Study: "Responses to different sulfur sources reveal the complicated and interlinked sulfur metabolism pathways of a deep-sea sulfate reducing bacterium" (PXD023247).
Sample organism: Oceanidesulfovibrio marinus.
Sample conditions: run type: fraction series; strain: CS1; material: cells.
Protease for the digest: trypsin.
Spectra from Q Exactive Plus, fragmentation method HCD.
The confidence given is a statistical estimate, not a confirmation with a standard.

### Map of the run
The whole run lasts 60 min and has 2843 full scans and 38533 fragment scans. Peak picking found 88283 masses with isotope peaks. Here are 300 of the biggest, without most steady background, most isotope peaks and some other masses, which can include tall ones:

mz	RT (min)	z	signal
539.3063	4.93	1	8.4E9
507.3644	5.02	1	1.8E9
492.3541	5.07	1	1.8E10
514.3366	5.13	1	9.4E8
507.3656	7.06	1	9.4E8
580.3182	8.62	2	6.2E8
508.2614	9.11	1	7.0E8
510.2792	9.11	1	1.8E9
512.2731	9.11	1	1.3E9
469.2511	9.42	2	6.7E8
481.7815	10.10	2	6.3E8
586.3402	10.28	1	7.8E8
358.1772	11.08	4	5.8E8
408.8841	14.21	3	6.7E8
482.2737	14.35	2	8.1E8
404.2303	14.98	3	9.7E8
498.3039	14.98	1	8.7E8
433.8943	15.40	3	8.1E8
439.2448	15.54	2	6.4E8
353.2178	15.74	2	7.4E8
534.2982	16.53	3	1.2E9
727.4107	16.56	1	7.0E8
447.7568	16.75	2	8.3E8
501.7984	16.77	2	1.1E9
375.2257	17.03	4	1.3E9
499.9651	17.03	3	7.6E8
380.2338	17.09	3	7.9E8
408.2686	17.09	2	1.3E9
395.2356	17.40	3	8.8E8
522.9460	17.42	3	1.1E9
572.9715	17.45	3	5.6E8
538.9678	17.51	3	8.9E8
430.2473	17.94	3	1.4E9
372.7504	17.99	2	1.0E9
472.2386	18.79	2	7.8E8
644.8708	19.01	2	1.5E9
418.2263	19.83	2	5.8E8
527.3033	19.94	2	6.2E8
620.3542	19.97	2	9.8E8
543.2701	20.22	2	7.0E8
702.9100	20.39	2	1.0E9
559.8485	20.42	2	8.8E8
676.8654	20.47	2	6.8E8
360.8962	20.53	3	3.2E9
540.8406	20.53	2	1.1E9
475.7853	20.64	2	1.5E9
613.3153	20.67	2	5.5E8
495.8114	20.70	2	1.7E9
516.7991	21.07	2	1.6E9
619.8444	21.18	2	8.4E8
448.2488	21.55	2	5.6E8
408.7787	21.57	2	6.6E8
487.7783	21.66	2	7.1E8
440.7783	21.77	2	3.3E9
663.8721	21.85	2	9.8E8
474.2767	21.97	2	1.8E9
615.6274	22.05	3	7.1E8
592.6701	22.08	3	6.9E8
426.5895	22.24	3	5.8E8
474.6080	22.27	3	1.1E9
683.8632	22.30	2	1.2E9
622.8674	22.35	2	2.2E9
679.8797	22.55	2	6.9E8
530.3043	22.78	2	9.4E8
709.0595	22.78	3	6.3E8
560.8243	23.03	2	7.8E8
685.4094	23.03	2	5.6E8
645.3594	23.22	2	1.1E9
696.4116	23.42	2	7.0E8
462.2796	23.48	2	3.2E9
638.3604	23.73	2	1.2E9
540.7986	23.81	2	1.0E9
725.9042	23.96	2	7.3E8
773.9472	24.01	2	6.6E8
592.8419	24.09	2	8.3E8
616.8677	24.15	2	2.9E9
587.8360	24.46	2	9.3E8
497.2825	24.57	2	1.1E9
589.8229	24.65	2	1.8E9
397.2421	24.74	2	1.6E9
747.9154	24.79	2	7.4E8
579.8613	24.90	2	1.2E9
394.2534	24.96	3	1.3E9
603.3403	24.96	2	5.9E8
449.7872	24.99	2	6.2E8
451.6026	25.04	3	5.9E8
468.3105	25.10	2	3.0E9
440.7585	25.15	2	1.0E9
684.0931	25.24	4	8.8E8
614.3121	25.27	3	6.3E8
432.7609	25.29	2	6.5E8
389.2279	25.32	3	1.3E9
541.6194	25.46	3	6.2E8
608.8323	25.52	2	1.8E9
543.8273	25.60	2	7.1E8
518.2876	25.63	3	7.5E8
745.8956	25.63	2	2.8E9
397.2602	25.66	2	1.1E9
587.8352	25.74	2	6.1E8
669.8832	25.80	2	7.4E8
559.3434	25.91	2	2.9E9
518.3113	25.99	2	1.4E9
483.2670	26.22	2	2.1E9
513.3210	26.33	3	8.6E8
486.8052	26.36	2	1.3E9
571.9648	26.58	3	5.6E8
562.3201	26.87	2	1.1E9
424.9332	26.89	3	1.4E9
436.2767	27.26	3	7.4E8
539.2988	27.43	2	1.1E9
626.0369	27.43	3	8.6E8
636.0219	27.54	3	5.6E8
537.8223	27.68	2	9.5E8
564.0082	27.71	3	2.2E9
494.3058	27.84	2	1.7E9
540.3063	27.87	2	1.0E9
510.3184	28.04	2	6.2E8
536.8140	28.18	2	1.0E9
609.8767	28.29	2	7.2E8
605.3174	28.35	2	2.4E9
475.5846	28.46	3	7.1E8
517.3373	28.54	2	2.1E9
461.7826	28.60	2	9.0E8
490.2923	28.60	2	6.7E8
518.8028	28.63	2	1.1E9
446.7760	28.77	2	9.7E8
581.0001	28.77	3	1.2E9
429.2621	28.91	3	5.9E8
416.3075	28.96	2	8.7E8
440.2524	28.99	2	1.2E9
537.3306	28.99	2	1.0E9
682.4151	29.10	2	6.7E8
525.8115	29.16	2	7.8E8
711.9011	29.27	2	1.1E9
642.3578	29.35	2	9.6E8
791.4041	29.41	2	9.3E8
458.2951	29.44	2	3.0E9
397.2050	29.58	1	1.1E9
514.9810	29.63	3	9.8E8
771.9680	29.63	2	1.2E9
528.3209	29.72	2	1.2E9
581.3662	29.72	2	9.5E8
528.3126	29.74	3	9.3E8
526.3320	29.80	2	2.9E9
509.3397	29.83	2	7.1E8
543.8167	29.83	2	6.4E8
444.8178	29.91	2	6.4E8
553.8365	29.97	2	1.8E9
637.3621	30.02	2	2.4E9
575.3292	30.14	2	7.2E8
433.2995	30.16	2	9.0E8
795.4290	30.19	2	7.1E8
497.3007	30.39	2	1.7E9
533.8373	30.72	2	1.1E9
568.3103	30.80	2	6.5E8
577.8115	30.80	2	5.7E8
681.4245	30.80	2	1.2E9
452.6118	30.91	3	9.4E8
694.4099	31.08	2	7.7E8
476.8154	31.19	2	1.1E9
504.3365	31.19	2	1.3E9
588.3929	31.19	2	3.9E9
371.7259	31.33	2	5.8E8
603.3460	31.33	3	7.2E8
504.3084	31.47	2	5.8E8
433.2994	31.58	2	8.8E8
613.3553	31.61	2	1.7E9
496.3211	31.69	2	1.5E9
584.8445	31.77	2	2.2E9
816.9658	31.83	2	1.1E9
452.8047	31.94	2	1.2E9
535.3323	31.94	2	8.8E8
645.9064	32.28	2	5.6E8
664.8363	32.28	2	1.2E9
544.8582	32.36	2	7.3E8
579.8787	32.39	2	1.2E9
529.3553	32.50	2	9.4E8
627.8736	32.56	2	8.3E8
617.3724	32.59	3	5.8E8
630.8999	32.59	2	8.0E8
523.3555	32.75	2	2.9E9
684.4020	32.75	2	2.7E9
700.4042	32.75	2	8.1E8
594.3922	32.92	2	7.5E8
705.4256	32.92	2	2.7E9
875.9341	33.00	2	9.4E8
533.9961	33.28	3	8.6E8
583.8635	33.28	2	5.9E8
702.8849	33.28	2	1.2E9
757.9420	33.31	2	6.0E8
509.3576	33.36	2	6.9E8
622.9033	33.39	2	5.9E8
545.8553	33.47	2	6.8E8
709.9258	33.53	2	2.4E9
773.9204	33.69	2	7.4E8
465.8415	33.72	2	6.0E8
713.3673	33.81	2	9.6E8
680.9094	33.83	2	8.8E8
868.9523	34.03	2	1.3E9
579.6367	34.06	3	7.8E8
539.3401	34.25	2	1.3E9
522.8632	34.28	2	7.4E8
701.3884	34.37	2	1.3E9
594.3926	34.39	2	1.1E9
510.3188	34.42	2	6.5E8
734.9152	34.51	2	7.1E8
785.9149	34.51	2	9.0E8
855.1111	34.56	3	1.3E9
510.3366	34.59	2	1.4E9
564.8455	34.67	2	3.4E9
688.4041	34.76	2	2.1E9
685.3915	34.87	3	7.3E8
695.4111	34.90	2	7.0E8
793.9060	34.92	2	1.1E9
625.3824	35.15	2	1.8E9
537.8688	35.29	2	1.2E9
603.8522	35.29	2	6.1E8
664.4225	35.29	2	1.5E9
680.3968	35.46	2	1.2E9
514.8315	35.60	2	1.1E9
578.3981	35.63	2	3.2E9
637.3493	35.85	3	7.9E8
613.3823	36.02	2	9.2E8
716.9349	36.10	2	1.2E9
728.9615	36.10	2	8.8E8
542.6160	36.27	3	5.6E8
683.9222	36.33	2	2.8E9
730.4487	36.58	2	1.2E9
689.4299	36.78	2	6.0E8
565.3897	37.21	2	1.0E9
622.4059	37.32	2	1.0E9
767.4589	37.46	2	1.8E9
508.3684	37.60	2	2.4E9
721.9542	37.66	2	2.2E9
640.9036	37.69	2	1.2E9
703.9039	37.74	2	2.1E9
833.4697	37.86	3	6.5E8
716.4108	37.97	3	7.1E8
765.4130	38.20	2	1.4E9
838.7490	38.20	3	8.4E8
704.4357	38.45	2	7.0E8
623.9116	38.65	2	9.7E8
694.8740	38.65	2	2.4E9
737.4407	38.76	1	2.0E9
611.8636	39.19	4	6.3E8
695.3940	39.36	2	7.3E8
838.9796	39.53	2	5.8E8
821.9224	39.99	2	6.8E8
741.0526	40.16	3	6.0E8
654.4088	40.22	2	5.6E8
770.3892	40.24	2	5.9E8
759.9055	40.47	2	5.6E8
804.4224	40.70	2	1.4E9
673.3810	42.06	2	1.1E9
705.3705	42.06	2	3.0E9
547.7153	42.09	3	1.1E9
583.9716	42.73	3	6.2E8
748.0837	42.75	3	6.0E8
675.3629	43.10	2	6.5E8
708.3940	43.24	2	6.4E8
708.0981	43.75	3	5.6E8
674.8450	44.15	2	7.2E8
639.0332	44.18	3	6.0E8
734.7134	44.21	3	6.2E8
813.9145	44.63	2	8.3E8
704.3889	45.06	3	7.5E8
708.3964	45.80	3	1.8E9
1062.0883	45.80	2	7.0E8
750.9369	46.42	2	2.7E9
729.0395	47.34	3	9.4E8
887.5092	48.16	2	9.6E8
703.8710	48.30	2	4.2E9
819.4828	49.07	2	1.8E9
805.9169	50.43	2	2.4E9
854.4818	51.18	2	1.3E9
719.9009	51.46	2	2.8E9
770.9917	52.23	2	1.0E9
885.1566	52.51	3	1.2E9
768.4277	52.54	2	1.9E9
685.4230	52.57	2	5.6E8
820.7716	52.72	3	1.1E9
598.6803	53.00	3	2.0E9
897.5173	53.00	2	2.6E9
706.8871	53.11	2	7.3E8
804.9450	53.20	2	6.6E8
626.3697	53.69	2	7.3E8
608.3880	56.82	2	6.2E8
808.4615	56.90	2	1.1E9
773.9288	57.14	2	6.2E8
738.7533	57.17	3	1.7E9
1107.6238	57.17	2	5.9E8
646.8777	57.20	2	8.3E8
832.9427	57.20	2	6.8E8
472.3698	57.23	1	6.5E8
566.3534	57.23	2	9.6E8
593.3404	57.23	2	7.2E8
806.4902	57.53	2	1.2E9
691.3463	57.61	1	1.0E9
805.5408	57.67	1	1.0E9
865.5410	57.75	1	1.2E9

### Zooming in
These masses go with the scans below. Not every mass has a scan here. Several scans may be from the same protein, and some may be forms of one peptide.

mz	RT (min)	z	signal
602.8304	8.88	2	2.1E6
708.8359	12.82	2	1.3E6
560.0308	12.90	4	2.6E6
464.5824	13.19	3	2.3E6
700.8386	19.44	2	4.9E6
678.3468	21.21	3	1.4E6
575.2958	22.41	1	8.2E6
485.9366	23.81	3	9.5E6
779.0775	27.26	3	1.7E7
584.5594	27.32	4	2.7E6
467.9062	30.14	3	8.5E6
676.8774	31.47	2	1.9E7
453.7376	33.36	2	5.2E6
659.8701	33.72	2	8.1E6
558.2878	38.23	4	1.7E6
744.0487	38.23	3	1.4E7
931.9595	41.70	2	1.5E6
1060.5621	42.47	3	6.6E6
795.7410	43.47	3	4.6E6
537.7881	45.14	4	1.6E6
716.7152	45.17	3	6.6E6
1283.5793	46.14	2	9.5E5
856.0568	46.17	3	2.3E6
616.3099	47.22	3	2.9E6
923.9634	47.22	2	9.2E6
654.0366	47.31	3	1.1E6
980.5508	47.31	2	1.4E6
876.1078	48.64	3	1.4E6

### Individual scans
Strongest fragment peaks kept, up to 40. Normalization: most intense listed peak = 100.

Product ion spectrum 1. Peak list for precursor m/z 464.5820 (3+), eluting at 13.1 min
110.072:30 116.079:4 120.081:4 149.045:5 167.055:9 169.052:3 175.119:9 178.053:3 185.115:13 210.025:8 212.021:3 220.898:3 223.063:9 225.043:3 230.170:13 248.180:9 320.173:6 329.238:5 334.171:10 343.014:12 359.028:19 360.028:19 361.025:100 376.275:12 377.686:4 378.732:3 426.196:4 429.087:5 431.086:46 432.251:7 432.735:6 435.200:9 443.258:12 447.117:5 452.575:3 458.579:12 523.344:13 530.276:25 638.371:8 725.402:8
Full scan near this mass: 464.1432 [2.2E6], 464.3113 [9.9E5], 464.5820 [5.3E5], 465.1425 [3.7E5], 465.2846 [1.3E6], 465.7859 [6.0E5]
Ranking: {"(+229.16)-NADHSDFK(+229.16)": "99%"}
Source protein: Uncharacterized protein (DQK91_00635, A0A6P1ZPJ1)
Fragment matches:
| m/z | ion |
|---|---|
| 110.07 | imm H |
| 120.08 | imm F |
| 230.17 | tag ion |
| 334.17 | b4^2 |
| 376.28 | y1 |
| 377.69 | b5^2 |
| 426.20 | b6-H2O^2 |
| 435.20 | b6^2 |
| 458.58 | p-H2O^3 |
| 523.34 | y2 |
| 530.28 | b3 |
| 638.37 | y3 |
| 725.40 | y4 |

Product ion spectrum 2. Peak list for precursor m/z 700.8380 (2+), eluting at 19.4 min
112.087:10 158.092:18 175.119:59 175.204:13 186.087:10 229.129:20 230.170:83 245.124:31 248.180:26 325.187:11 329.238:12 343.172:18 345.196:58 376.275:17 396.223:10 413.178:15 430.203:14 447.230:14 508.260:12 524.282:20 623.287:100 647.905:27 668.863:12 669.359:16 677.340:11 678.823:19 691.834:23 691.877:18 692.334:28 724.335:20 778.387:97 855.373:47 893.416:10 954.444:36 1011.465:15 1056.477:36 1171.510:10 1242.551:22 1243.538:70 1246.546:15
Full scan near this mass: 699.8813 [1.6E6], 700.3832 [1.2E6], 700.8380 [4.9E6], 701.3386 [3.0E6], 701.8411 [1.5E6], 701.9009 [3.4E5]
Ranking: {"(+229.16)-DYDTMVGQSR": "99%"}
Source protein: FlgO domain-containing protein (DQK91_11880, A0A6P1ZJI6)
Fragment matches:
| m/z | ion |
|---|---|
| 112.09 | imm R-NH3 |
| 158.09 | y1-NH3 |
| 175.12 | y1 |
| 186.09 | int GQ |
| 230.17 | tag ion |
| 245.12 | y2-NH3 |
| 345.20 | b1 |
| 430.20 | y4-NH3 |
| 447.23 | y4 |
| 508.26 | b2 |
| 623.29 | b3 |
| 677.34 | y6 |
| 691.83 | p-H2O^2 |
| 692.33 | p-H2O^2 13C |
| 724.34 | b4 |
| 778.39 | y7 |
| 855.37 | b5 |
| 893.42 | y8 |
| 954.44 | b6 |
| 1011.47 | b7 |
| 1056.48 | y9 |

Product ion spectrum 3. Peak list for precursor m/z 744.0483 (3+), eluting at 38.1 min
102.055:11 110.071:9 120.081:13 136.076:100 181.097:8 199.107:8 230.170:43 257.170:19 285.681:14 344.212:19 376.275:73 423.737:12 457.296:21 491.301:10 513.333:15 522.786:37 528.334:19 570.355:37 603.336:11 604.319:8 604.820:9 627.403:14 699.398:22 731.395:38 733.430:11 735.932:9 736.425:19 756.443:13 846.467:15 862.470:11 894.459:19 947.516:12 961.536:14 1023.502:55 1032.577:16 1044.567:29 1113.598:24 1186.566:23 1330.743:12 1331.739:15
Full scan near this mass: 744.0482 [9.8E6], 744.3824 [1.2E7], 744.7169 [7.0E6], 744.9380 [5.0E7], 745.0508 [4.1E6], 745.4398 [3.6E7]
Ranking: {"(+229.16)-LMEQYEYPTFEGHK(+229.16)": "99%"}
Source protein: Hemerythrin (DQK91_08710, A0A6P1ZJ82)
Fragment matches:
| m/z | ion |
|---|---|
| 102.06 | imm E |
| 110.07 | imm H |
| 120.08 | imm F |
| 136.08 | imm Y |
| 181.10 | int PT-H2O |
| 199.11 | int PT |
| 230.17 | tag ion |
| 257.17 | y2^2 |
| 285.68 | y3^2 |
| 376.28 | y1 |
| 423.74 | y5^2 |
| 513.33 | y2 |
| 522.79 | y7^2 |
| 570.36 | y3 |
| 603.34 | b3 |
| 604.32 | y8^2 |
| 604.82 | y8^2 13C |
| 699.40 | y4 |
| 731.40 | b4 |
| 846.47 | y5 |
| 894.46 | b5 |
| 947.52 | y6 |
| 1023.50 | b6 |
| 1044.57 | y7 |
| 1186.57 | b7 |
Probably co-isolated: (+229.16)-NLAVELEDK(+229.16) (2+), giving b2 457.30, y2 491.30, b3 528.33, b4 627.40, y4 733.43, b5 756.44, y5 862.47, y6 961.54, y7 1032.58, b8 1113.60

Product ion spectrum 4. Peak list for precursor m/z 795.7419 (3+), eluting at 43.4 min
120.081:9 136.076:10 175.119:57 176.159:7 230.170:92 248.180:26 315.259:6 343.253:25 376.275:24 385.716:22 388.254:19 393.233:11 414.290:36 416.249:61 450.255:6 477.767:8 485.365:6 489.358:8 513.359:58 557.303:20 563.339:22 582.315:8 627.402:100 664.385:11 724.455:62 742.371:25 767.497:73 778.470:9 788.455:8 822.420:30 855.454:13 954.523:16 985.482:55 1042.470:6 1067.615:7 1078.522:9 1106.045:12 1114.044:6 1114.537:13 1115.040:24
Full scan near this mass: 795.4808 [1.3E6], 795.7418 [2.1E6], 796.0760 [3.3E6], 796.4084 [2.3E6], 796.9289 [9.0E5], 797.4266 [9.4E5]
Ranking: {"(+229.16)-WPNDLVLMQC(+57.02)EGRPVGER": "90%"}
Source protein: Biotin--[acetyl-CoA-carboxylase] ligase (E8L03_04530, A0ABX6NCA9)
Fragment matches:
| m/z | ion |
|---|---|
| 175.12 | y1 |
| 230.17 | tag ion |
| 385.72 | y7^2 |
| 388.25 | a1 |
| 416.25 | b1 |
| 557.30 | y5 |
| 742.37 | b4 |
| 822.42 | y14^2 |
| 855.45 | b5 |
| 954.52 | b6 |
| 985.48 | y17^2 |
| 1042.47 | y9-NH3 |
| 1067.62 | b7 |
| 1106.05 | b17^2 |

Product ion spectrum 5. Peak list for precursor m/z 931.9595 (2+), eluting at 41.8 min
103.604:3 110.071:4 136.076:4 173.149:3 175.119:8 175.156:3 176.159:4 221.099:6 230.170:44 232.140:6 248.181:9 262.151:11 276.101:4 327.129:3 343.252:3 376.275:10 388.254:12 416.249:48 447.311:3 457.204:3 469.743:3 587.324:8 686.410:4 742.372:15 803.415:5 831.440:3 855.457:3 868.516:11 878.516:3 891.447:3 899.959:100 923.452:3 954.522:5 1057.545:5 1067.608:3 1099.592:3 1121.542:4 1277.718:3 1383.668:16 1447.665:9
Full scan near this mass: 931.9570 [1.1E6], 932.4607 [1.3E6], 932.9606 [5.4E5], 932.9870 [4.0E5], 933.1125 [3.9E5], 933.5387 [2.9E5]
Compared with scan 4, this peptide measures about 522.30 Da lighter. The peaks in common include scan 4's b1, b4, b5, b6, b7 and y1.
Ranking: {"(+229.16)-WPNDLVLM(+15.99)QC(+57.02)EGR": "99%"}
Source protein: Biotin--[acetyl-CoA-carboxylase] ligase (E8L03_04530, A0ABX6NCA9)
Fragment matches:
| m/z | ion |
|---|---|
| 175.12 | y1 |
| 230.17 | tag ion |
| 232.14 | y2 |
| 327.13 | int PND |
| 388.25 | a1 |
| 416.25 | b1 |
| 742.37 | b4 |
| 855.46 | b5 |
| 899.96 | p-CH4SO^2 |
| 923.45 | p-NH3^2 |
| 954.52 | b6 |
| 1057.55 | y9-CH4SO |
| 1067.61 | b7 |
| 1121.54 | y9 |
| 1383.67 | y12-CH4SO |
| 1447.67 | y12 |

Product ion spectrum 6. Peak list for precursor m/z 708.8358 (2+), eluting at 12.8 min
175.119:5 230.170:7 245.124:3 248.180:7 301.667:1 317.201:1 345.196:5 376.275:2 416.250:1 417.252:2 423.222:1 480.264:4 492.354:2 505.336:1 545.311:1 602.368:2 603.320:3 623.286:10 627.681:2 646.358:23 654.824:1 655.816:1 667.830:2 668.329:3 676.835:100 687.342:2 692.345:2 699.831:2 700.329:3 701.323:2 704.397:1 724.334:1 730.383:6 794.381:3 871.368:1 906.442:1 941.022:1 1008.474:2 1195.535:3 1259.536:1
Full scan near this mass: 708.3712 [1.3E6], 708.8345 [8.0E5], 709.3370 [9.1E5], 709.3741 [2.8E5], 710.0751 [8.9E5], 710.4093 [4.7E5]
Against scan 2, the neutral mass is about 16.00 Da heavier. The peaks in common include scan 2's b1, b3, b4 and y1. Moved by the same mass: that scan's b5 to 871.37, y7 to 794.38.
Ranking: {"(+229.16)-DYDTM(+15.99)VGQSR": "99%"}
Source protein: FlgO domain-containing protein (DQK91_11880, A0A6P1ZJI6)
Fragment matches:
| m/z | ion |
|---|---|
| 175.12 | y1 |
| 230.17 | tag ion |
| 245.12 | y2-NH3 |
| 317.20 | a1 |
| 345.20 | b1 |
| 480.26 | a2 |
| 623.29 | b3 |
| 676.84 | p-CH4SO^2 |
| 699.83 | p-H2O^2 |
| 700.33 | p-H2O^2 13C |
| 724.33 | b4 |
| 730.38 | y7-CH4SO |
| 794.38 | y7 |
| 871.37 | b5 |
| 906.44 | b6-CH4SO |
| 1008.47 | y9-CH4SO |

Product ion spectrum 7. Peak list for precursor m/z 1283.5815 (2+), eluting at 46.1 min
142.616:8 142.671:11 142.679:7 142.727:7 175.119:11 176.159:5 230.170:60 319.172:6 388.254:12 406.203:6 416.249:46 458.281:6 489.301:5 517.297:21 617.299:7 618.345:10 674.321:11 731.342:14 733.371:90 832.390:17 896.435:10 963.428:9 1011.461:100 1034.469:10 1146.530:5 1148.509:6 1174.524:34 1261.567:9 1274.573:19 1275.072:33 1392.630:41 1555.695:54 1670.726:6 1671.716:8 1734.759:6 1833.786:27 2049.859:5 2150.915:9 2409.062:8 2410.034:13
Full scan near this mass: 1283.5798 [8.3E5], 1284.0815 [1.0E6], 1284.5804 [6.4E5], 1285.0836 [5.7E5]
Ranking: {"(+229.16)-WTTDYDYPFNAMTGGPNSGSR": "99%"}
Source protein: Uncharacterized protein (DQK91_00635, A0A6P1ZPJ1)
Fragment matches:
| m/z | ion |
|---|---|
| 175.12 | y1 |
| 230.17 | tag ion |
| 319.17 | y3 |
| 388.25 | a1 |
| 406.20 | y4 |
| 416.25 | b1 |
| 489.30 | a2 |
| 517.30 | b2 |
| 617.30 | y6 |
| 618.35 | b3 |
| 674.32 | y7 |
| 731.34 | y8 |
| 733.37 | b4 |
| 832.39 | y9 |
| 896.44 | b5 |
| 963.43 | y10 |
| 1011.46 | b6 |
| 1034.47 | y11 |
| 1146.53 | a7 |
| 1148.51 | y12 |
| 1174.52 | b7 |
| 1274.57 | p-H2O^2 |
| 1275.07 | p-NH3^2 |
| 1392.63 | y14 |
| 1555.70 | y15 |
| 1670.73 | y16 |
| 1671.72 | y16 13C |
| 1734.76 | b12 |
| 1833.79 | y17 |
| 2049.86 | y19 |
| 2150.92 | y20 |

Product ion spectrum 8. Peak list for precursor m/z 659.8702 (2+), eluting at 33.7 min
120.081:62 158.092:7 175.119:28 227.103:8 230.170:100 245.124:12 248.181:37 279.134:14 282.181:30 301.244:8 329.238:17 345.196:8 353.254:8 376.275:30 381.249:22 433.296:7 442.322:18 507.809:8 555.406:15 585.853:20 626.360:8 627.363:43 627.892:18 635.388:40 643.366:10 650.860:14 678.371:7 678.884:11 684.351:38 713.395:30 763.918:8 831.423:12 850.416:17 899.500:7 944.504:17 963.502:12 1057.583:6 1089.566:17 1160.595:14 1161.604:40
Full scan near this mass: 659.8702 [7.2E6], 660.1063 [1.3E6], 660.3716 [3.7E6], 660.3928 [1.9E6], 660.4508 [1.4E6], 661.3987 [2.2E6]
Ranking: {"(+229.16)-PGQGDFLLSR": "99%"}
Source protein: FlgO domain-containing protein (DQK91_11880, A0A6P1ZJI6)
Fragment matches:
| m/z | ion |
|---|---|
| 120.08 | imm F |
| 158.09 | y1-NH3 |
| 175.12 | y1 |
| 230.17 | tag ion |
| 245.12 | y2-NH3 |
| 635.39 | y5 |
| 650.86 | p-H2O^2 |
| 684.35 | b5 |
| 831.42 | b6 |
| 944.50 | b7 |
| 1057.58 | b8 |

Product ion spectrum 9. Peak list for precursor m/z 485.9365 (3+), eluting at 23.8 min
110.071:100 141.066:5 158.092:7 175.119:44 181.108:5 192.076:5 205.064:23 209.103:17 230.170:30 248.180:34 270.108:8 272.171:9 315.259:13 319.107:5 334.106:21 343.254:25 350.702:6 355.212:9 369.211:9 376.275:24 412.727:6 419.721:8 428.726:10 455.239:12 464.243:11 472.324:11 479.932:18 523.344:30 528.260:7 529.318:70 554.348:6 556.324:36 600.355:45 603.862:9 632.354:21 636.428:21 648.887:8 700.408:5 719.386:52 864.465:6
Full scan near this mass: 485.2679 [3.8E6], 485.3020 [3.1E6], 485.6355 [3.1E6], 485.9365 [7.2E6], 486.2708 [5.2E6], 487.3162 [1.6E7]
Ranking: {"(+229.16)-LADAHSC(+57.02)ALIR": "99%"}
Source protein: Glycosyl transferase family 2 (E8L03_09585, A0ABX6NGJ7)
Fragment matches:
| m/z | ion |
|---|---|
| 110.07 | imm H |
| 158.09 | y1-NH3 |
| 175.12 | y1 |
| 181.11 | int AH-CO |
| 209.10 | int AH |
| 230.17 | tag ion |
| 315.26 | a1 |
| 319.11 | int SC(+57.02)A |
| 343.25 | b1 |
| 369.21 | b5^2 |
| 412.73 | b6^2 |
| 419.72 | y7-H2O^2 |
| 428.73 | y7^2 |
| 455.24 | y8-H2O^2 |
| 464.24 | y8^2 |
| 472.32 | y4 |
| 479.93 | p-H2O^3 |
| 528.26 | b8^2 |
| 529.32 | b3 |
| 600.36 | b4 |
| 632.35 | y5 |
| 719.39 | y6 |

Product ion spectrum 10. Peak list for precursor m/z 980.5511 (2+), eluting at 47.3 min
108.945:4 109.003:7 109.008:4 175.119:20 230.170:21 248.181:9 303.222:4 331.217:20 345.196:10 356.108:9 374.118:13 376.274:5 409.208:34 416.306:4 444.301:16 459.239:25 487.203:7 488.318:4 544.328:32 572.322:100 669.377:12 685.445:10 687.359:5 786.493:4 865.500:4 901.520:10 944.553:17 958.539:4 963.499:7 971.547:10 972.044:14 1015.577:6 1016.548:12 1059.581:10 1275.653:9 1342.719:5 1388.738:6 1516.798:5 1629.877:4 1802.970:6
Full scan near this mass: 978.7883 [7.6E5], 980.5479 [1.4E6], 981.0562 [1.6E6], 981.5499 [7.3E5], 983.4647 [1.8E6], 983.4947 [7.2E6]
Ranking: {"(+229.16)-TIQLTDDSGNVVSLIR": "99%"}
Source protein: Uncharacterized protein (DQK91_00635, A0A6P1ZPJ1)
Fragment matches:
| m/z | ion |
|---|---|
| 175.12 | y1 |
| 230.17 | tag ion |
| 303.22 | a1 |
| 331.22 | b1 |
| 416.31 | a2 |
| 444.30 | b2 |
| 488.32 | y4 |
| 685.45 | b4 |
| 786.49 | b5 |
| 901.52 | b6 |
| 944.55 | y9 |
| 971.55 | p-H2O^2 |
| 972.04 | p-NH3^2 |
| 1016.55 | b7 |
| 1059.58 | y10 |
| 1275.65 | y12 |
| 1388.74 | y13 |
| 1516.80 | y14 |
| 1629.88 | y15 |

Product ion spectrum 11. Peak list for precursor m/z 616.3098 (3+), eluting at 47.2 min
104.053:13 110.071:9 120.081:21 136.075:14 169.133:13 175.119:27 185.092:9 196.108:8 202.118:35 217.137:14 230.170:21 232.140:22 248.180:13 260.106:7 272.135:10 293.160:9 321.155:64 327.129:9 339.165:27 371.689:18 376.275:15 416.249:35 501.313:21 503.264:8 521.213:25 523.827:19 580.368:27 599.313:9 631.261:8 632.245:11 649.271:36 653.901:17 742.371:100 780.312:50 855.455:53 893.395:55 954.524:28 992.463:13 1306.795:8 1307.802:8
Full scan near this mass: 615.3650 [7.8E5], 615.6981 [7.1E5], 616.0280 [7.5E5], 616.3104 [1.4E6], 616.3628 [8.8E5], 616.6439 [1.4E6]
Relative to scan 5, the neutral mass is about 16.00 Da lighter. Recurring here: that scan's b1, b4, b5, b6, y1 and y2.
Ranking: {"(+229.16)-WPNDLVLMQC(+57.02)EGR": "99%"}
Source protein: Biotin--[acetyl-CoA-carboxylase] ligase (E8L03_04530, A0ABX6NCA9)
Fragment matches:
| m/z | ion |
|---|---|
| 104.05 | imm M |
| 175.12 | y1 |
| 230.17 | tag ion |
| 232.14 | y2 |
| 260.11 | int MQ |
| 327.13 | int PND |
| 416.25 | b1 |
| 521.21 | y4 |
| 631.26 | y5-H2O |
| 632.25 | y5-NH3 |
| 649.27 | y5 |
| 742.37 | b4 |
| 780.31 | y6 |
| 855.46 | b5 |
| 893.40 | y7 |
| 954.52 | b6 |
| 992.46 | y8 |

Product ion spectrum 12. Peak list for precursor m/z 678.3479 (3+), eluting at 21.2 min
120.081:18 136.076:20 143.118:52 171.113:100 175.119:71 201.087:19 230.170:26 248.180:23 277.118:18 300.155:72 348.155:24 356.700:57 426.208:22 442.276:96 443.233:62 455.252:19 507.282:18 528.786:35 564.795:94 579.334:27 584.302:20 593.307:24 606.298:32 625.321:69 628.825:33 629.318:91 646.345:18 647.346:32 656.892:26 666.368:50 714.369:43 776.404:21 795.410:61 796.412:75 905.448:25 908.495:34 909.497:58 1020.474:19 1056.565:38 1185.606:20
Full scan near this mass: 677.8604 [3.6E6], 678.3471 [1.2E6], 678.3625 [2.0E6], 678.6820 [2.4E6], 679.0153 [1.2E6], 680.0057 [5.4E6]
Ranking: {"(+229.16)-RPNDSTIN(+0.98)EVAYPGNR": "90%"}
Source protein: Uncharacterized protein (DQK91_00635, A0A6P1ZPJ1)
Fragment matches:
| m/z | ion |
|---|---|
| 136.08 | imm Y |
| 175.12 | y1 |
| 230.17 | tag ion |
| 300.16 | int EVA |
| 356.70 | b4^2 |
| 426.21 | y4-NH3 |
| 443.23 | y4 |
| 507.28 | b7^2 |
| 564.80 | b8^2 |
| 606.30 | y5 |
| 629.32 | b9^2 |
| 714.37 | b11^2 |
| 776.40 | y7 |
| 905.45 | y8 |
| 1020.47 | y9 |

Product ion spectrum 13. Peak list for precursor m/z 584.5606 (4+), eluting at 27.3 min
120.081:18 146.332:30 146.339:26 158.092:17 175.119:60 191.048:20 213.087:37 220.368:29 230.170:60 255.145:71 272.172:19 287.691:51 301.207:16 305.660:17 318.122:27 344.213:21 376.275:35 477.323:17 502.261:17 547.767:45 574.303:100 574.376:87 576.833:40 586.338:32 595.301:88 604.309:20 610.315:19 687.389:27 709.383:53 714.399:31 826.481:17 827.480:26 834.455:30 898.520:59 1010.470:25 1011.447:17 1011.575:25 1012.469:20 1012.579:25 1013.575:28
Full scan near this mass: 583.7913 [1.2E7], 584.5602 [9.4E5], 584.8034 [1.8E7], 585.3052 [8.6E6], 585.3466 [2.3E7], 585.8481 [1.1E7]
Ranking: {"(+229.16)-DGHAVPAGC(+57.02)LVQDPDPTK(+229.16)": "90%"}
Source protein: Biotin--[acetyl-CoA-carboxylase] ligase (E8L03_04530, A0ABX6NCA9)
Fragment matches:
| m/z | ion |
|---|---|
| 230.17 | tag ion |
| 287.69 | y3^2 |
| 305.66 | b4^2 |
| 376.28 | y1 |
| 477.32 | y2 |
| 547.77 | b9^2 |
| 574.38 | y3 |
| 595.30 | b10-H2O^2 |
| 604.31 | b10^2 |
| 610.32 | b4 |
| 709.38 | b5 |
Probably co-isolated: (+229.16)-NLEQLAPR (2+), giving y1 175.12, y2 272.17, b3 586.34, b4 714.40, y7 826.48, b5 827.48, b6 898.52

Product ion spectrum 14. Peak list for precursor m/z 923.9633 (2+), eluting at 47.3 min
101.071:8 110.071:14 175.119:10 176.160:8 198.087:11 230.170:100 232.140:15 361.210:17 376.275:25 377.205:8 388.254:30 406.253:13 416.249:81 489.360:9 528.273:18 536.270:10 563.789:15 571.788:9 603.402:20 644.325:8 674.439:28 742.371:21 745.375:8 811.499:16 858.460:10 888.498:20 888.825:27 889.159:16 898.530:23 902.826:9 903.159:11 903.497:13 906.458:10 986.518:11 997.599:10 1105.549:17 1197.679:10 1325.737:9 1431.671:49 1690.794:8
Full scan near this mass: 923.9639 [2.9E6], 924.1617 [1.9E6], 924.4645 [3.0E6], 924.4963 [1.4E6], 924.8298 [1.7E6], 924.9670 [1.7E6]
Same neutral mass as scan 11, in a different charge state and at about the same time. Recurring here: that scan's b1, b4, y1 and y2.
Ranking: {"(+229.16)-WPNDLVLMQC(+57.02)EGR": "75%", "something unlisted": "25%"}
Source protein: Biotin--[acetyl-CoA-carboxylase] ligase (E8L03_04530, A0ABX6NCA9), if the peptide is right
Fragment matches:
| m/z | ion |
|---|---|
| 101.07 | imm Q |
| 175.12 | y1 |
| 230.17 | tag ion |
| 232.14 | y2 |
| 388.25 | a1 |
| 416.25 | b1 |
| 742.37 | b4 |
| 1105.55 | y9 |
| 1431.67 | y12 |

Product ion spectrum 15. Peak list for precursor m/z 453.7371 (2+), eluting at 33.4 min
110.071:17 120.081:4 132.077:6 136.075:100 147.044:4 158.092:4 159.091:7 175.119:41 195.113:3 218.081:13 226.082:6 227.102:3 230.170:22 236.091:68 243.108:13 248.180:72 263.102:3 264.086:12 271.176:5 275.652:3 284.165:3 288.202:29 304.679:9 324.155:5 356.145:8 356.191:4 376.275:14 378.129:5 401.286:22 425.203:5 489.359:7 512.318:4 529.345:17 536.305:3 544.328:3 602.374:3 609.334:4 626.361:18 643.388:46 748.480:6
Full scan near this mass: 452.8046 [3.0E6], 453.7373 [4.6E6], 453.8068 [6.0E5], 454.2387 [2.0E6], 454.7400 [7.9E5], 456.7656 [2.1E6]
Ranking: unknown

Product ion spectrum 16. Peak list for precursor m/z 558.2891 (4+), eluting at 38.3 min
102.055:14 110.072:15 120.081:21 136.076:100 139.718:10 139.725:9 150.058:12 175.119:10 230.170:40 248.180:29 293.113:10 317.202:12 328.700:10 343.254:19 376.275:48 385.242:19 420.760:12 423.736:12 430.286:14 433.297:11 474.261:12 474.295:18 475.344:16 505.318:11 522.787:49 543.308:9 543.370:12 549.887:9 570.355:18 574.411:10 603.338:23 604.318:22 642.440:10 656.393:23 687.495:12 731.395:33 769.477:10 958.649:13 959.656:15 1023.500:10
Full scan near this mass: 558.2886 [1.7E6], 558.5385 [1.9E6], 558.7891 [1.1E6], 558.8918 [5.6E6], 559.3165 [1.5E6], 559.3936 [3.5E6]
The same neutral mass as scan 3, at another charge and at about the same time. The peaks in common include that scan's b3, b4, b6, y1, y3, y5^2, y7^2 and y8^2.
Ranking: {"(+229.16)-LMEQYEYPTFEGHK(+229.16)": "99%"}
Source protein: Hemerythrin (DQK91_08710, A0A6P1ZJ82)
Fragment matches:
| m/z | ion |
|---|---|
| 102.06 | imm E |
| 110.07 | imm H |
| 120.08 | imm F |
| 136.08 | imm Y |
| 230.17 | tag ion |
| 293.11 | int YE |
| 343.25 | b1 |
| 376.28 | y1 |
| 423.74 | y5^2 |
| 474.26 | y6^2 |
| 474.30 | b2 |
| 522.79 | y7^2 |
| 570.36 | y3 |
| 603.34 | b3 |
| 604.32 | y8^2 |
| 731.40 | b4 |
| 1023.50 | b6 |

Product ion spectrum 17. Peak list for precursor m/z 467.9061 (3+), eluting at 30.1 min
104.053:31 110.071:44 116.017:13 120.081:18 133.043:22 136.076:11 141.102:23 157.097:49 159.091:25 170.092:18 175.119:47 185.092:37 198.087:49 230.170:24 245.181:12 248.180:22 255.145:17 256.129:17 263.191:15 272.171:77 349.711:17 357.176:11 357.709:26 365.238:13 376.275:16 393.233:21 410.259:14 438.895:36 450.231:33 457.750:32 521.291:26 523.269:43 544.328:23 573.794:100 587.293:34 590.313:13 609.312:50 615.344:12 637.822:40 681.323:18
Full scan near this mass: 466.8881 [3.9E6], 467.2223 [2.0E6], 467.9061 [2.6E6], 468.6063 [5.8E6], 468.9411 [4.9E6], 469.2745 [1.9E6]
Ranking: no confident match

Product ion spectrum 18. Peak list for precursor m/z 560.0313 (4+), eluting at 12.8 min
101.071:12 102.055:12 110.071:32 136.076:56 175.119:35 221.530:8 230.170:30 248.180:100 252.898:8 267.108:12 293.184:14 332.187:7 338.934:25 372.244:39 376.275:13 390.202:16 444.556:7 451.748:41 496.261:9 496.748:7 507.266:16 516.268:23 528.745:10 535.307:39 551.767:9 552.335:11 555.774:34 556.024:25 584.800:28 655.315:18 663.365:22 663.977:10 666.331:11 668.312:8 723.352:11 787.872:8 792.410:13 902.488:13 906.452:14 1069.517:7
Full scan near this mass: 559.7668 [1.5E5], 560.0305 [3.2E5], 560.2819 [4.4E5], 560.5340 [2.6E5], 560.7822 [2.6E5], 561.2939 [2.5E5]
Ranking: {"(+229.16)-YP(+15.99)GGATNYVRM(+15.99)YNGGVTR": "30%", "something unlisted": "70%"}
Source protein: Uncharacterized protein (DQK91_00635, A0A6P1ZPJ1), if the peptide is right
Fragment matches:
| m/z | ion |
|---|---|
| 136.08 | imm Y |
| 175.12 | y1 |
| 230.17 | tag ion |
| 390.20 | y10^3 |
| 444.56 | y11^3 |
| 535.31 | a3 |
| 555.77 | p-NH3^4 |
| 556.02 | p-NH3^4 13C |
| 584.80 | y10^2 |
| 666.33 | y11^2 |
| 723.35 | y12^2 |
| 792.41 | b6 |
| 906.45 | b7 |
| 1069.52 | b8 |

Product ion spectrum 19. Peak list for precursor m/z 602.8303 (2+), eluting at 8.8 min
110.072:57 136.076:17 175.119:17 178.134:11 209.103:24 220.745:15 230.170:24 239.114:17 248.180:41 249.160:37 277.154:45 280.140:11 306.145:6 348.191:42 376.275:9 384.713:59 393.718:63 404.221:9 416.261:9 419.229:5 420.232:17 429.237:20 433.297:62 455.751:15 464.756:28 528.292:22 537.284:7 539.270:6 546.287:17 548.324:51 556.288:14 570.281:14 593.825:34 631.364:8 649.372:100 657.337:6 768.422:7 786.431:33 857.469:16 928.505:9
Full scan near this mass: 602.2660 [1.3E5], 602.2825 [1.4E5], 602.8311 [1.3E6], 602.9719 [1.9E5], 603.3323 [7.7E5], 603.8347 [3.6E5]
Ranking: {"LYAAHTDGK(+229.16)": "99%"}
Source protein: Hemerythrin (DQK91_08710, A0A6P1ZJ82)
Fragment matches:
| m/z | ion |
|---|---|
| 110.07 | imm H |
| 136.08 | imm Y |
| 209.10 | int AH |
| 230.17 | tag ion |
| 239.11 | int HT |
| 249.16 | a2 |
| 277.15 | b2 |
| 280.14 | int AAH |
| 306.15 | int YAA |
| 348.19 | b3 |
| 376.28 | y1 |
| 384.71 | y5-H2O^2 |
| 393.72 | y5^2 |
| 419.23 | b4 |
| 420.23 | y6-H2O^2 |
| 429.24 | y6^2 |
| 433.30 | y2 |
| 455.75 | y7-H2O^2 |
| 464.76 | y7^2 |
| 528.29 | a5 |
| 537.28 | y8-H2O^2 |
| 546.29 | y8^2 |
| 548.32 | y3 |
| 556.29 | b5 |
| 593.83 | p-H2O^2 |
| 631.36 | y4-H2O |
| 649.37 | y4 |
| 657.34 | b6 |
| 768.42 | y5-H2O |
| 786.43 | y5 |
| 857.47 | y6 |
| 928.51 | y7 |

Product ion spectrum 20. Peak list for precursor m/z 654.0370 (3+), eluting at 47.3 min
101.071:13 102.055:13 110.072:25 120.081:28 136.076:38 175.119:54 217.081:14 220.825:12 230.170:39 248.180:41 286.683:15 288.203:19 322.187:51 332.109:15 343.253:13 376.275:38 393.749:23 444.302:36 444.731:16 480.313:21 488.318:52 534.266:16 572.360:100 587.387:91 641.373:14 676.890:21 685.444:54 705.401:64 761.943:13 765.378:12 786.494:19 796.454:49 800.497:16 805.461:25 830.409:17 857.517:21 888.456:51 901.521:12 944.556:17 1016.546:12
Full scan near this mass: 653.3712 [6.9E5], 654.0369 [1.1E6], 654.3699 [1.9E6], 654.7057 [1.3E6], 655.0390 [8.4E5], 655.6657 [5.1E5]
Same neutral mass as scan 10, at another charge and at about the same time. The peaks in common include that scan's b2, b4, b5, b6, b7, y1, y4 and y9.
Ranking: {"(+229.16)-TIQLTDDSGNVVSLIR": "99%"}
Source protein: Uncharacterized protein (DQK91_00635, A0A6P1ZPJ1)
Fragment matches:
| m/z | ion |
|---|---|
| 101.07 | imm Q |
| 175.12 | y1 |
| 217.08 | int TD |
| 230.17 | tag ion |
| 288.20 | y2 |
| 332.11 | int TDD |
| 444.30 | b2 |
| 488.32 | y4 |
| 572.36 | b3 |
| 587.39 | y5 |
| 685.44 | b4 |
| 786.49 | b5 |
| 800.50 | y7 |
| 857.52 | y8 |
| 901.52 | b6 |
| 944.56 | y9 |
| 1016.55 | b7 |

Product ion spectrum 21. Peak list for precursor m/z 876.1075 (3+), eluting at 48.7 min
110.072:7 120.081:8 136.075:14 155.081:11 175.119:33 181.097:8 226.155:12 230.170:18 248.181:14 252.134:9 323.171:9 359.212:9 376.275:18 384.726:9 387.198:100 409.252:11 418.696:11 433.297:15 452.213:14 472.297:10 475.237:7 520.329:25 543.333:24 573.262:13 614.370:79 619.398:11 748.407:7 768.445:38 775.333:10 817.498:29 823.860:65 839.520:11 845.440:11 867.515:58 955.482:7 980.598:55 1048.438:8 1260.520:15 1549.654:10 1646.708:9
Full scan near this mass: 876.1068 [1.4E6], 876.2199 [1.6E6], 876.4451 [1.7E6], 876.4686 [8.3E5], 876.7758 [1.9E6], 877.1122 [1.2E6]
Ranking: {"(+229.16)-ELAAPGVLPPGAEFTVC(+57.02)DADPDR": "99%"}
Source protein: Glycosyl transferase family 2 (E8L03_09585, A0ABX6NGJ7)
Fragment matches:
| m/z | ion |
|---|---|
| 120.08 | imm F |
| 155.08 | int PG |
| 175.12 | y1 |
| 230.17 | tag ion |
| 252.13 | int PPG |
| 323.17 | int PPGA |
| 359.21 | b1 |
| 387.20 | y3 |
| 452.21 | int PPGAE |
| 472.30 | b2 |
| 543.33 | b3 |
| 573.26 | y5 |
| 614.37 | b4 |
| 768.45 | b6 |
| 775.33 | y14^2 |
| 823.86 | y15^2 |
| 839.52 | a7 |
| 867.52 | b7 |
| 980.60 | b8 |
| 1048.44 | y9 |
| 1549.65 | y14 |
| 1646.71 | y15 |

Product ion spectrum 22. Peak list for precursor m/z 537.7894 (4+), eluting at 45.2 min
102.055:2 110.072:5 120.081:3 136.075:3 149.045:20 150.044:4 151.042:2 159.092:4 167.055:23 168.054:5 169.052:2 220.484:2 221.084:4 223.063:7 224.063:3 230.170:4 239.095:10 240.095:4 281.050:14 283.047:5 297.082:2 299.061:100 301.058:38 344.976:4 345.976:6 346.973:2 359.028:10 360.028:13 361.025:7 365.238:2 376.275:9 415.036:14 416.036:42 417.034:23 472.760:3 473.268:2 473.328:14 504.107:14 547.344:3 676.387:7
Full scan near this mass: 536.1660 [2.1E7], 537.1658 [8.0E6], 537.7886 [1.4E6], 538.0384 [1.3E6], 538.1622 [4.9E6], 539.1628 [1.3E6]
Ranking: {"(+229.16)-IGFEIDNWGNYHPK(+229.16)": "90%"}
Source protein: Uncharacterized protein (DQK91_00635, A0A6P1ZPJ1)
Fragment matches:
| m/z | ion |
|---|---|
| 102.06 | imm E |
| 110.07 | imm H |
| 120.08 | imm F |
| 136.08 | imm Y |
| 159.09 | imm W |
| 230.17 | tag ion |
| 376.28 | y1 |
| 472.76 | y6^2 |
| 473.33 | y2 |
| 547.34 | b3 |
| 676.39 | b4 |

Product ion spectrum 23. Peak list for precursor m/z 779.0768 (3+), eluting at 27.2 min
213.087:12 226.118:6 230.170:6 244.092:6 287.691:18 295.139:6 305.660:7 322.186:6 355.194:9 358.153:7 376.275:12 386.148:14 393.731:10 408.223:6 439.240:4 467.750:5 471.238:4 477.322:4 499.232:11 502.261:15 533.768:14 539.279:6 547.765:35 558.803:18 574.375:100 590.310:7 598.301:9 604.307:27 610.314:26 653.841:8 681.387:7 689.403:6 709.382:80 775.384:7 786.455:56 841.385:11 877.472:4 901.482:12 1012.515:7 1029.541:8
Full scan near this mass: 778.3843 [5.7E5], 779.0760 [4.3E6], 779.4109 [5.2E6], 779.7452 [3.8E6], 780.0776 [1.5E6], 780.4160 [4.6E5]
Same neutral mass as scan 13, in a different charge state and at about the same time. Recurring here: that scan's b4^2, b5, b9^2, b10^2, y1, y2, y3 and y3^2.
Ranking: {"(+229.16)-DGHAVPAGC(+57.02)LVQDPDPTK(+229.16)": "99%"}
Source protein: Biotin--[acetyl-CoA-carboxylase] ligase (E8L03_04530, A0ABX6NCA9)
Fragment matches:
| m/z | ion |
|---|---|
| 213.09 | int DP |
| 226.12 | int PAG |
| 230.17 | tag ion |
| 244.09 | int QD |
| 287.69 | y3^2 |
| 305.66 | b4^2 |
| 355.19 | b5^2 |
| 376.28 | y1 |
| 386.15 | int PAGC(+57.02) |
| 393.73 | y5^2 |
| 439.24 | b7^2 |
| 467.75 | b8^2 |
| 477.32 | y2 |
| 499.23 | int PAGC(+57.02)L |
| 539.28 | b3 |
| 547.77 | b9^2 |
| 574.38 | y3 |
| 598.30 | int PAGC(+57.02)LV |
| 604.31 | b10^2 |
| 610.31 | b4 |
| 653.84 | b11^2 |
| 681.39 | a5 |
| 689.40 | y4 |
| 709.38 | b5 |
| 775.38 | b13^2 |
| 786.46 | y5 |
| 877.47 | b7 |
| 901.48 | y6 |
| 1012.52 | y7-NH3 |
| 1029.54 | y7 |

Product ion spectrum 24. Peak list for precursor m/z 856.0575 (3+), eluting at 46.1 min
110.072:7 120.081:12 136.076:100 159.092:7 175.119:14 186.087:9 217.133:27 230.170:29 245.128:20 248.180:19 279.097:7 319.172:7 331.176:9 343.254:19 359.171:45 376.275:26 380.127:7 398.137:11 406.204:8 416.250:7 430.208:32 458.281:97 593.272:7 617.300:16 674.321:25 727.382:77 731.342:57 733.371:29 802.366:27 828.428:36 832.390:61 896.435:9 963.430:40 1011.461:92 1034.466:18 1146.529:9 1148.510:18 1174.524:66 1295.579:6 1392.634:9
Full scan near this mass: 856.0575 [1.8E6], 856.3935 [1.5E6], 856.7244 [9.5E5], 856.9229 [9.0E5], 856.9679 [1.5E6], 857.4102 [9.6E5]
Same neutral mass as scan 7, in a different charge state and at about the same time. The peaks in common include scan 7's y6, y7, y8, y9, y10, y11, y12 and y14.
Ranking: {"(+229.16)-WTTDYDYPFNAMTGGPNSGSR": "99%"}
Source protein: Uncharacterized protein (DQK91_00635, A0A6P1ZPJ1)
Fragment matches:
| m/z | ion |
|---|---|
| 120.08 | imm F |
| 136.08 | imm Y |
| 159.09 | imm W |
| 175.12 | y1 |
| 186.09 | int NA |
| 217.13 | int PF-CO |
| 230.17 | tag ion |
| 245.13 | int PF |
| 279.10 | int DY |
| 319.17 | y3 |
| 359.17 | int PFN |
| 406.20 | y4 |
| 416.25 | b1 |
| 430.21 | int PFNA |
| 617.30 | y6 |
| 674.32 | y7 |
| 731.34 | y8 |
| 733.37 | b4 |
| 832.39 | y9 |
| 896.44 | b5 |
| 963.43 | y10 |
| 1011.46 | b6 |
| 1034.47 | y11 |
| 1146.53 | a7 |
| 1148.51 | y12 |
| 1174.52 | b7 |
| 1295.58 | y13 |
| 1392.63 | y14 |

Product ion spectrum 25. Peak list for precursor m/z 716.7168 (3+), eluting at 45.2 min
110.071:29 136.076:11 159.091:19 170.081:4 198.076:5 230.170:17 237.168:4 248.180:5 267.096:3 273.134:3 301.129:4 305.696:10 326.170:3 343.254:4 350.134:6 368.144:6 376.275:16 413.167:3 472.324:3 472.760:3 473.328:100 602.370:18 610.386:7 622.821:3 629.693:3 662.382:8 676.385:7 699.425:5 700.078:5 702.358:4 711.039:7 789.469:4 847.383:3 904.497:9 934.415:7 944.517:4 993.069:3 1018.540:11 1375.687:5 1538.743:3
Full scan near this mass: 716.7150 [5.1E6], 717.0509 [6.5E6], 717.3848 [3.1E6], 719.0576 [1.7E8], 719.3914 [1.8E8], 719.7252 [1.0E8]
The same neutral mass as scan 22, in a different charge state and at about the same time. The peaks in common include scan 22's b4, y1, y2 and y6^2.
Ranking: {"(+229.16)-IGFEIDNWGNYHPK(+229.16)": "99%"}
Source protein: Uncharacterized protein (DQK91_00635, A0A6P1ZPJ1)
Fragment matches:
| m/z | ion |
|---|---|
| 110.07 | imm H |
| 136.08 | imm Y |
| 159.09 | imm W |
| 230.17 | tag ion |
| 237.17 | y2^2 |
| 273.13 | int NW-CO |
| 301.13 | int NW |
| 305.70 | y3^2 |
| 343.25 | b1 |
| 376.28 | y1 |
| 472.76 | y6^2 |
| 473.33 | y2 |
| 610.39 | y3 |
| 622.82 | y8^2 |
| 676.39 | b4 |
| 711.04 | p-NH3^3 |
| 789.47 | b5 |
| 904.50 | b6 |
| 944.52 | y6 |
| 1018.54 | b7 |
| 1375.69 | b10 |
| 1538.74 | b11 |

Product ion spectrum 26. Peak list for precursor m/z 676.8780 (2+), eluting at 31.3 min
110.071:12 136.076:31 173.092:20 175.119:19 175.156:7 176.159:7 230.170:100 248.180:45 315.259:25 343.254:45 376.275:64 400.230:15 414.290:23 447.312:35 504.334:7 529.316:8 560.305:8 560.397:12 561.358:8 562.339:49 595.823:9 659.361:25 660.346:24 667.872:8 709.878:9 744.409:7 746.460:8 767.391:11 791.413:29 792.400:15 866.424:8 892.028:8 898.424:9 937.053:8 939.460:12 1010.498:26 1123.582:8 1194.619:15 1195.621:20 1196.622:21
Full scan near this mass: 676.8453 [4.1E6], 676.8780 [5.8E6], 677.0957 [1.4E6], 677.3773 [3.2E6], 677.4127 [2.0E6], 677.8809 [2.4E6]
Ranking: {"(+229.16)-IAFDDGEK(+229.16)": "99%"}
Source protein: Biotin--[acetyl-CoA-carboxylase] ligase (E8L03_04530, A0ABX6NCA9)
Fragment matches:
| m/z | ion |
|---|---|
| 230.17 | tag ion |
| 315.26 | a1 |
| 343.25 | b1 |
| 376.28 | y1 |
| 414.29 | b2 |
| 561.36 | b3 |
| 562.34 | y3 |
| 659.36 | y4-H2O |
| 667.87 | p-H2O^2 |
| 791.41 | b5 |
| 792.40 | y5 |
| 939.46 | y6 |
| 1010.50 | y7 |

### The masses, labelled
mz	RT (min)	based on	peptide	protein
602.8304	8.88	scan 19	LYAAHTDGK(+229.16)	Hemerythrin (A0A6P1ZJ82)
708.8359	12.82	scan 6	(+229.16)-DYDTM(+15.99)VGQSR	FlgO domain-containing protein (A0A6P1ZJI6)
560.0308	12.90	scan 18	(+229.16)-YP(+15.99)GGATNYVRM(+15.99)YNGGVTR (only a guess)	Uncharacterized protein (A0A6P1ZPJ1), if the peptide is right
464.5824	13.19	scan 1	(+229.16)-NADHSDFK(+229.16)	Uncharacterized protein (A0A6P1ZPJ1)
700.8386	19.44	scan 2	(+229.16)-DYDTMVGQSR	FlgO domain-containing protein (A0A6P1ZJI6)
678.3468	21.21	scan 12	(+229.16)-RPNDSTIN(+0.98)EVAYPGNR	Uncharacterized protein (A0A6P1ZPJ1)
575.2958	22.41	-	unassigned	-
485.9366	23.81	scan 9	(+229.16)-LADAHSC(+57.02)ALIR	Glycosyl transferase family 2 (A0ABX6NGJ7)
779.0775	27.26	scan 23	(+229.16)-DGHAVPAGC(+57.02)LVQDPDPTK(+229.16)	Biotin--[acetyl-CoA-carboxylase] ligase (A0ABX6NCA9)
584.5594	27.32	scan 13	(+229.16)-DGHAVPAGC(+57.02)LVQDPDPTK(+229.16)	Biotin--[acetyl-CoA-carboxylase] ligase (A0ABX6NCA9)
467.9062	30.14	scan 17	unassigned	-
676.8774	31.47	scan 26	(+229.16)-IAFDDGEK(+229.16)	Biotin--[acetyl-CoA-carboxylase] ligase (A0ABX6NCA9)
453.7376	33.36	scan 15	unassigned	-
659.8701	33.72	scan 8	(+229.16)-PGQGDFLLSR	FlgO domain-containing protein (A0A6P1ZJI6)
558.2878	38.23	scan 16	(+229.16)-LMEQYEYPTFEGHK(+229.16)	Hemerythrin (A0A6P1ZJ82)
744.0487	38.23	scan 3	(+229.16)-LMEQYEYPTFEGHK(+229.16)	Hemerythrin (A0A6P1ZJ82)
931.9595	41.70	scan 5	(+229.16)-WPNDLVLM(+15.99)QC(+57.02)EGR	Biotin--[acetyl-CoA-carboxylase] ligase (A0ABX6NCA9)
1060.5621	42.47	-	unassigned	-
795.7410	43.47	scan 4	(+229.16)-WPNDLVLMQC(+57.02)EGRPVGER	Biotin--[acetyl-CoA-carboxylase] ligase (A0ABX6NCA9)
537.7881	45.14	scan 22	(+229.16)-IGFEIDNWGNYHPK(+229.16)	Uncharacterized protein (A0A6P1ZPJ1)
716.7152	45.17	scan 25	(+229.16)-IGFEIDNWGNYHPK(+229.16)	Uncharacterized protein (A0A6P1ZPJ1)
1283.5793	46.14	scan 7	(+229.16)-WTTDYDYPFNAMTGGPNSGSR	Uncharacterized protein (A0A6P1ZPJ1)
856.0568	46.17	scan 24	(+229.16)-WTTDYDYPFNAMTGGPNSGSR	Uncharacterized protein (A0A6P1ZPJ1)
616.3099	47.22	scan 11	(+229.16)-WPNDLVLMQC(+57.02)EGR	Biotin--[acetyl-CoA-carboxylase] ligase (A0ABX6NCA9)
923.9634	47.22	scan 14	(+229.16)-WPNDLVLMQC(+57.02)EGR (uncertain)	Biotin--[acetyl-CoA-carboxylase] ligase (A0ABX6NCA9), if the peptide is right
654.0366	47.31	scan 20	(+229.16)-TIQLTDDSGNVVSLIR	Uncharacterized protein (A0A6P1ZPJ1)
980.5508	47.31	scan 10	(+229.16)-TIQLTDDSGNVVSLIR	Uncharacterized protein (A0A6P1ZPJ1)
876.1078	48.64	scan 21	(+229.16)-ELAAPGVLPPGAEFTVC(+57.02)DADPDR	Glycosyl transferase family 2 (A0ABX6NGJ7)

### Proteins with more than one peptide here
- Scans 1, 7, 10, 12, 20, 22, 24 and 25: 5 peptides of Uncharacterized protein (DQK91_00635, A0A6P1ZPJ1). These scans cover residues 88-103, 301-314, 325-345, 529-536 and 761-776 of its 776 residues. Scan 18 may belong here too.
- Scans 2, 6 and 8: 2 peptides of FlgO domain-containing protein (DQK91_11880, A0A6P1ZJI6). These scans cover residues 209-218 and 292-301 of its 312 residues.
- Scans 3, 16 and 19: 2 peptides of Hemerythrin (DQK91_08710, A0A6P1ZJ82). These scans cover residues 31-39 and 65-78 of its 136 residues.
- Scans 4, 5, 11, 13, 23 and 26: 4 peptides of Biotin--[acetyl-CoA-carboxylase] ligase (E8L03_04530, A0ABX6NCA9). These scans cover residues 161-178, 215-232 and 310-317 of its 329 residues. Scan 14 may belong here too.
- Scans 9 and 21: 2 peptides of Glycosyl transferase family 2 (E8L03_09585, A0ABX6NGJ7). These scans cover residues 25-47 and 183-193 of its 369 residues.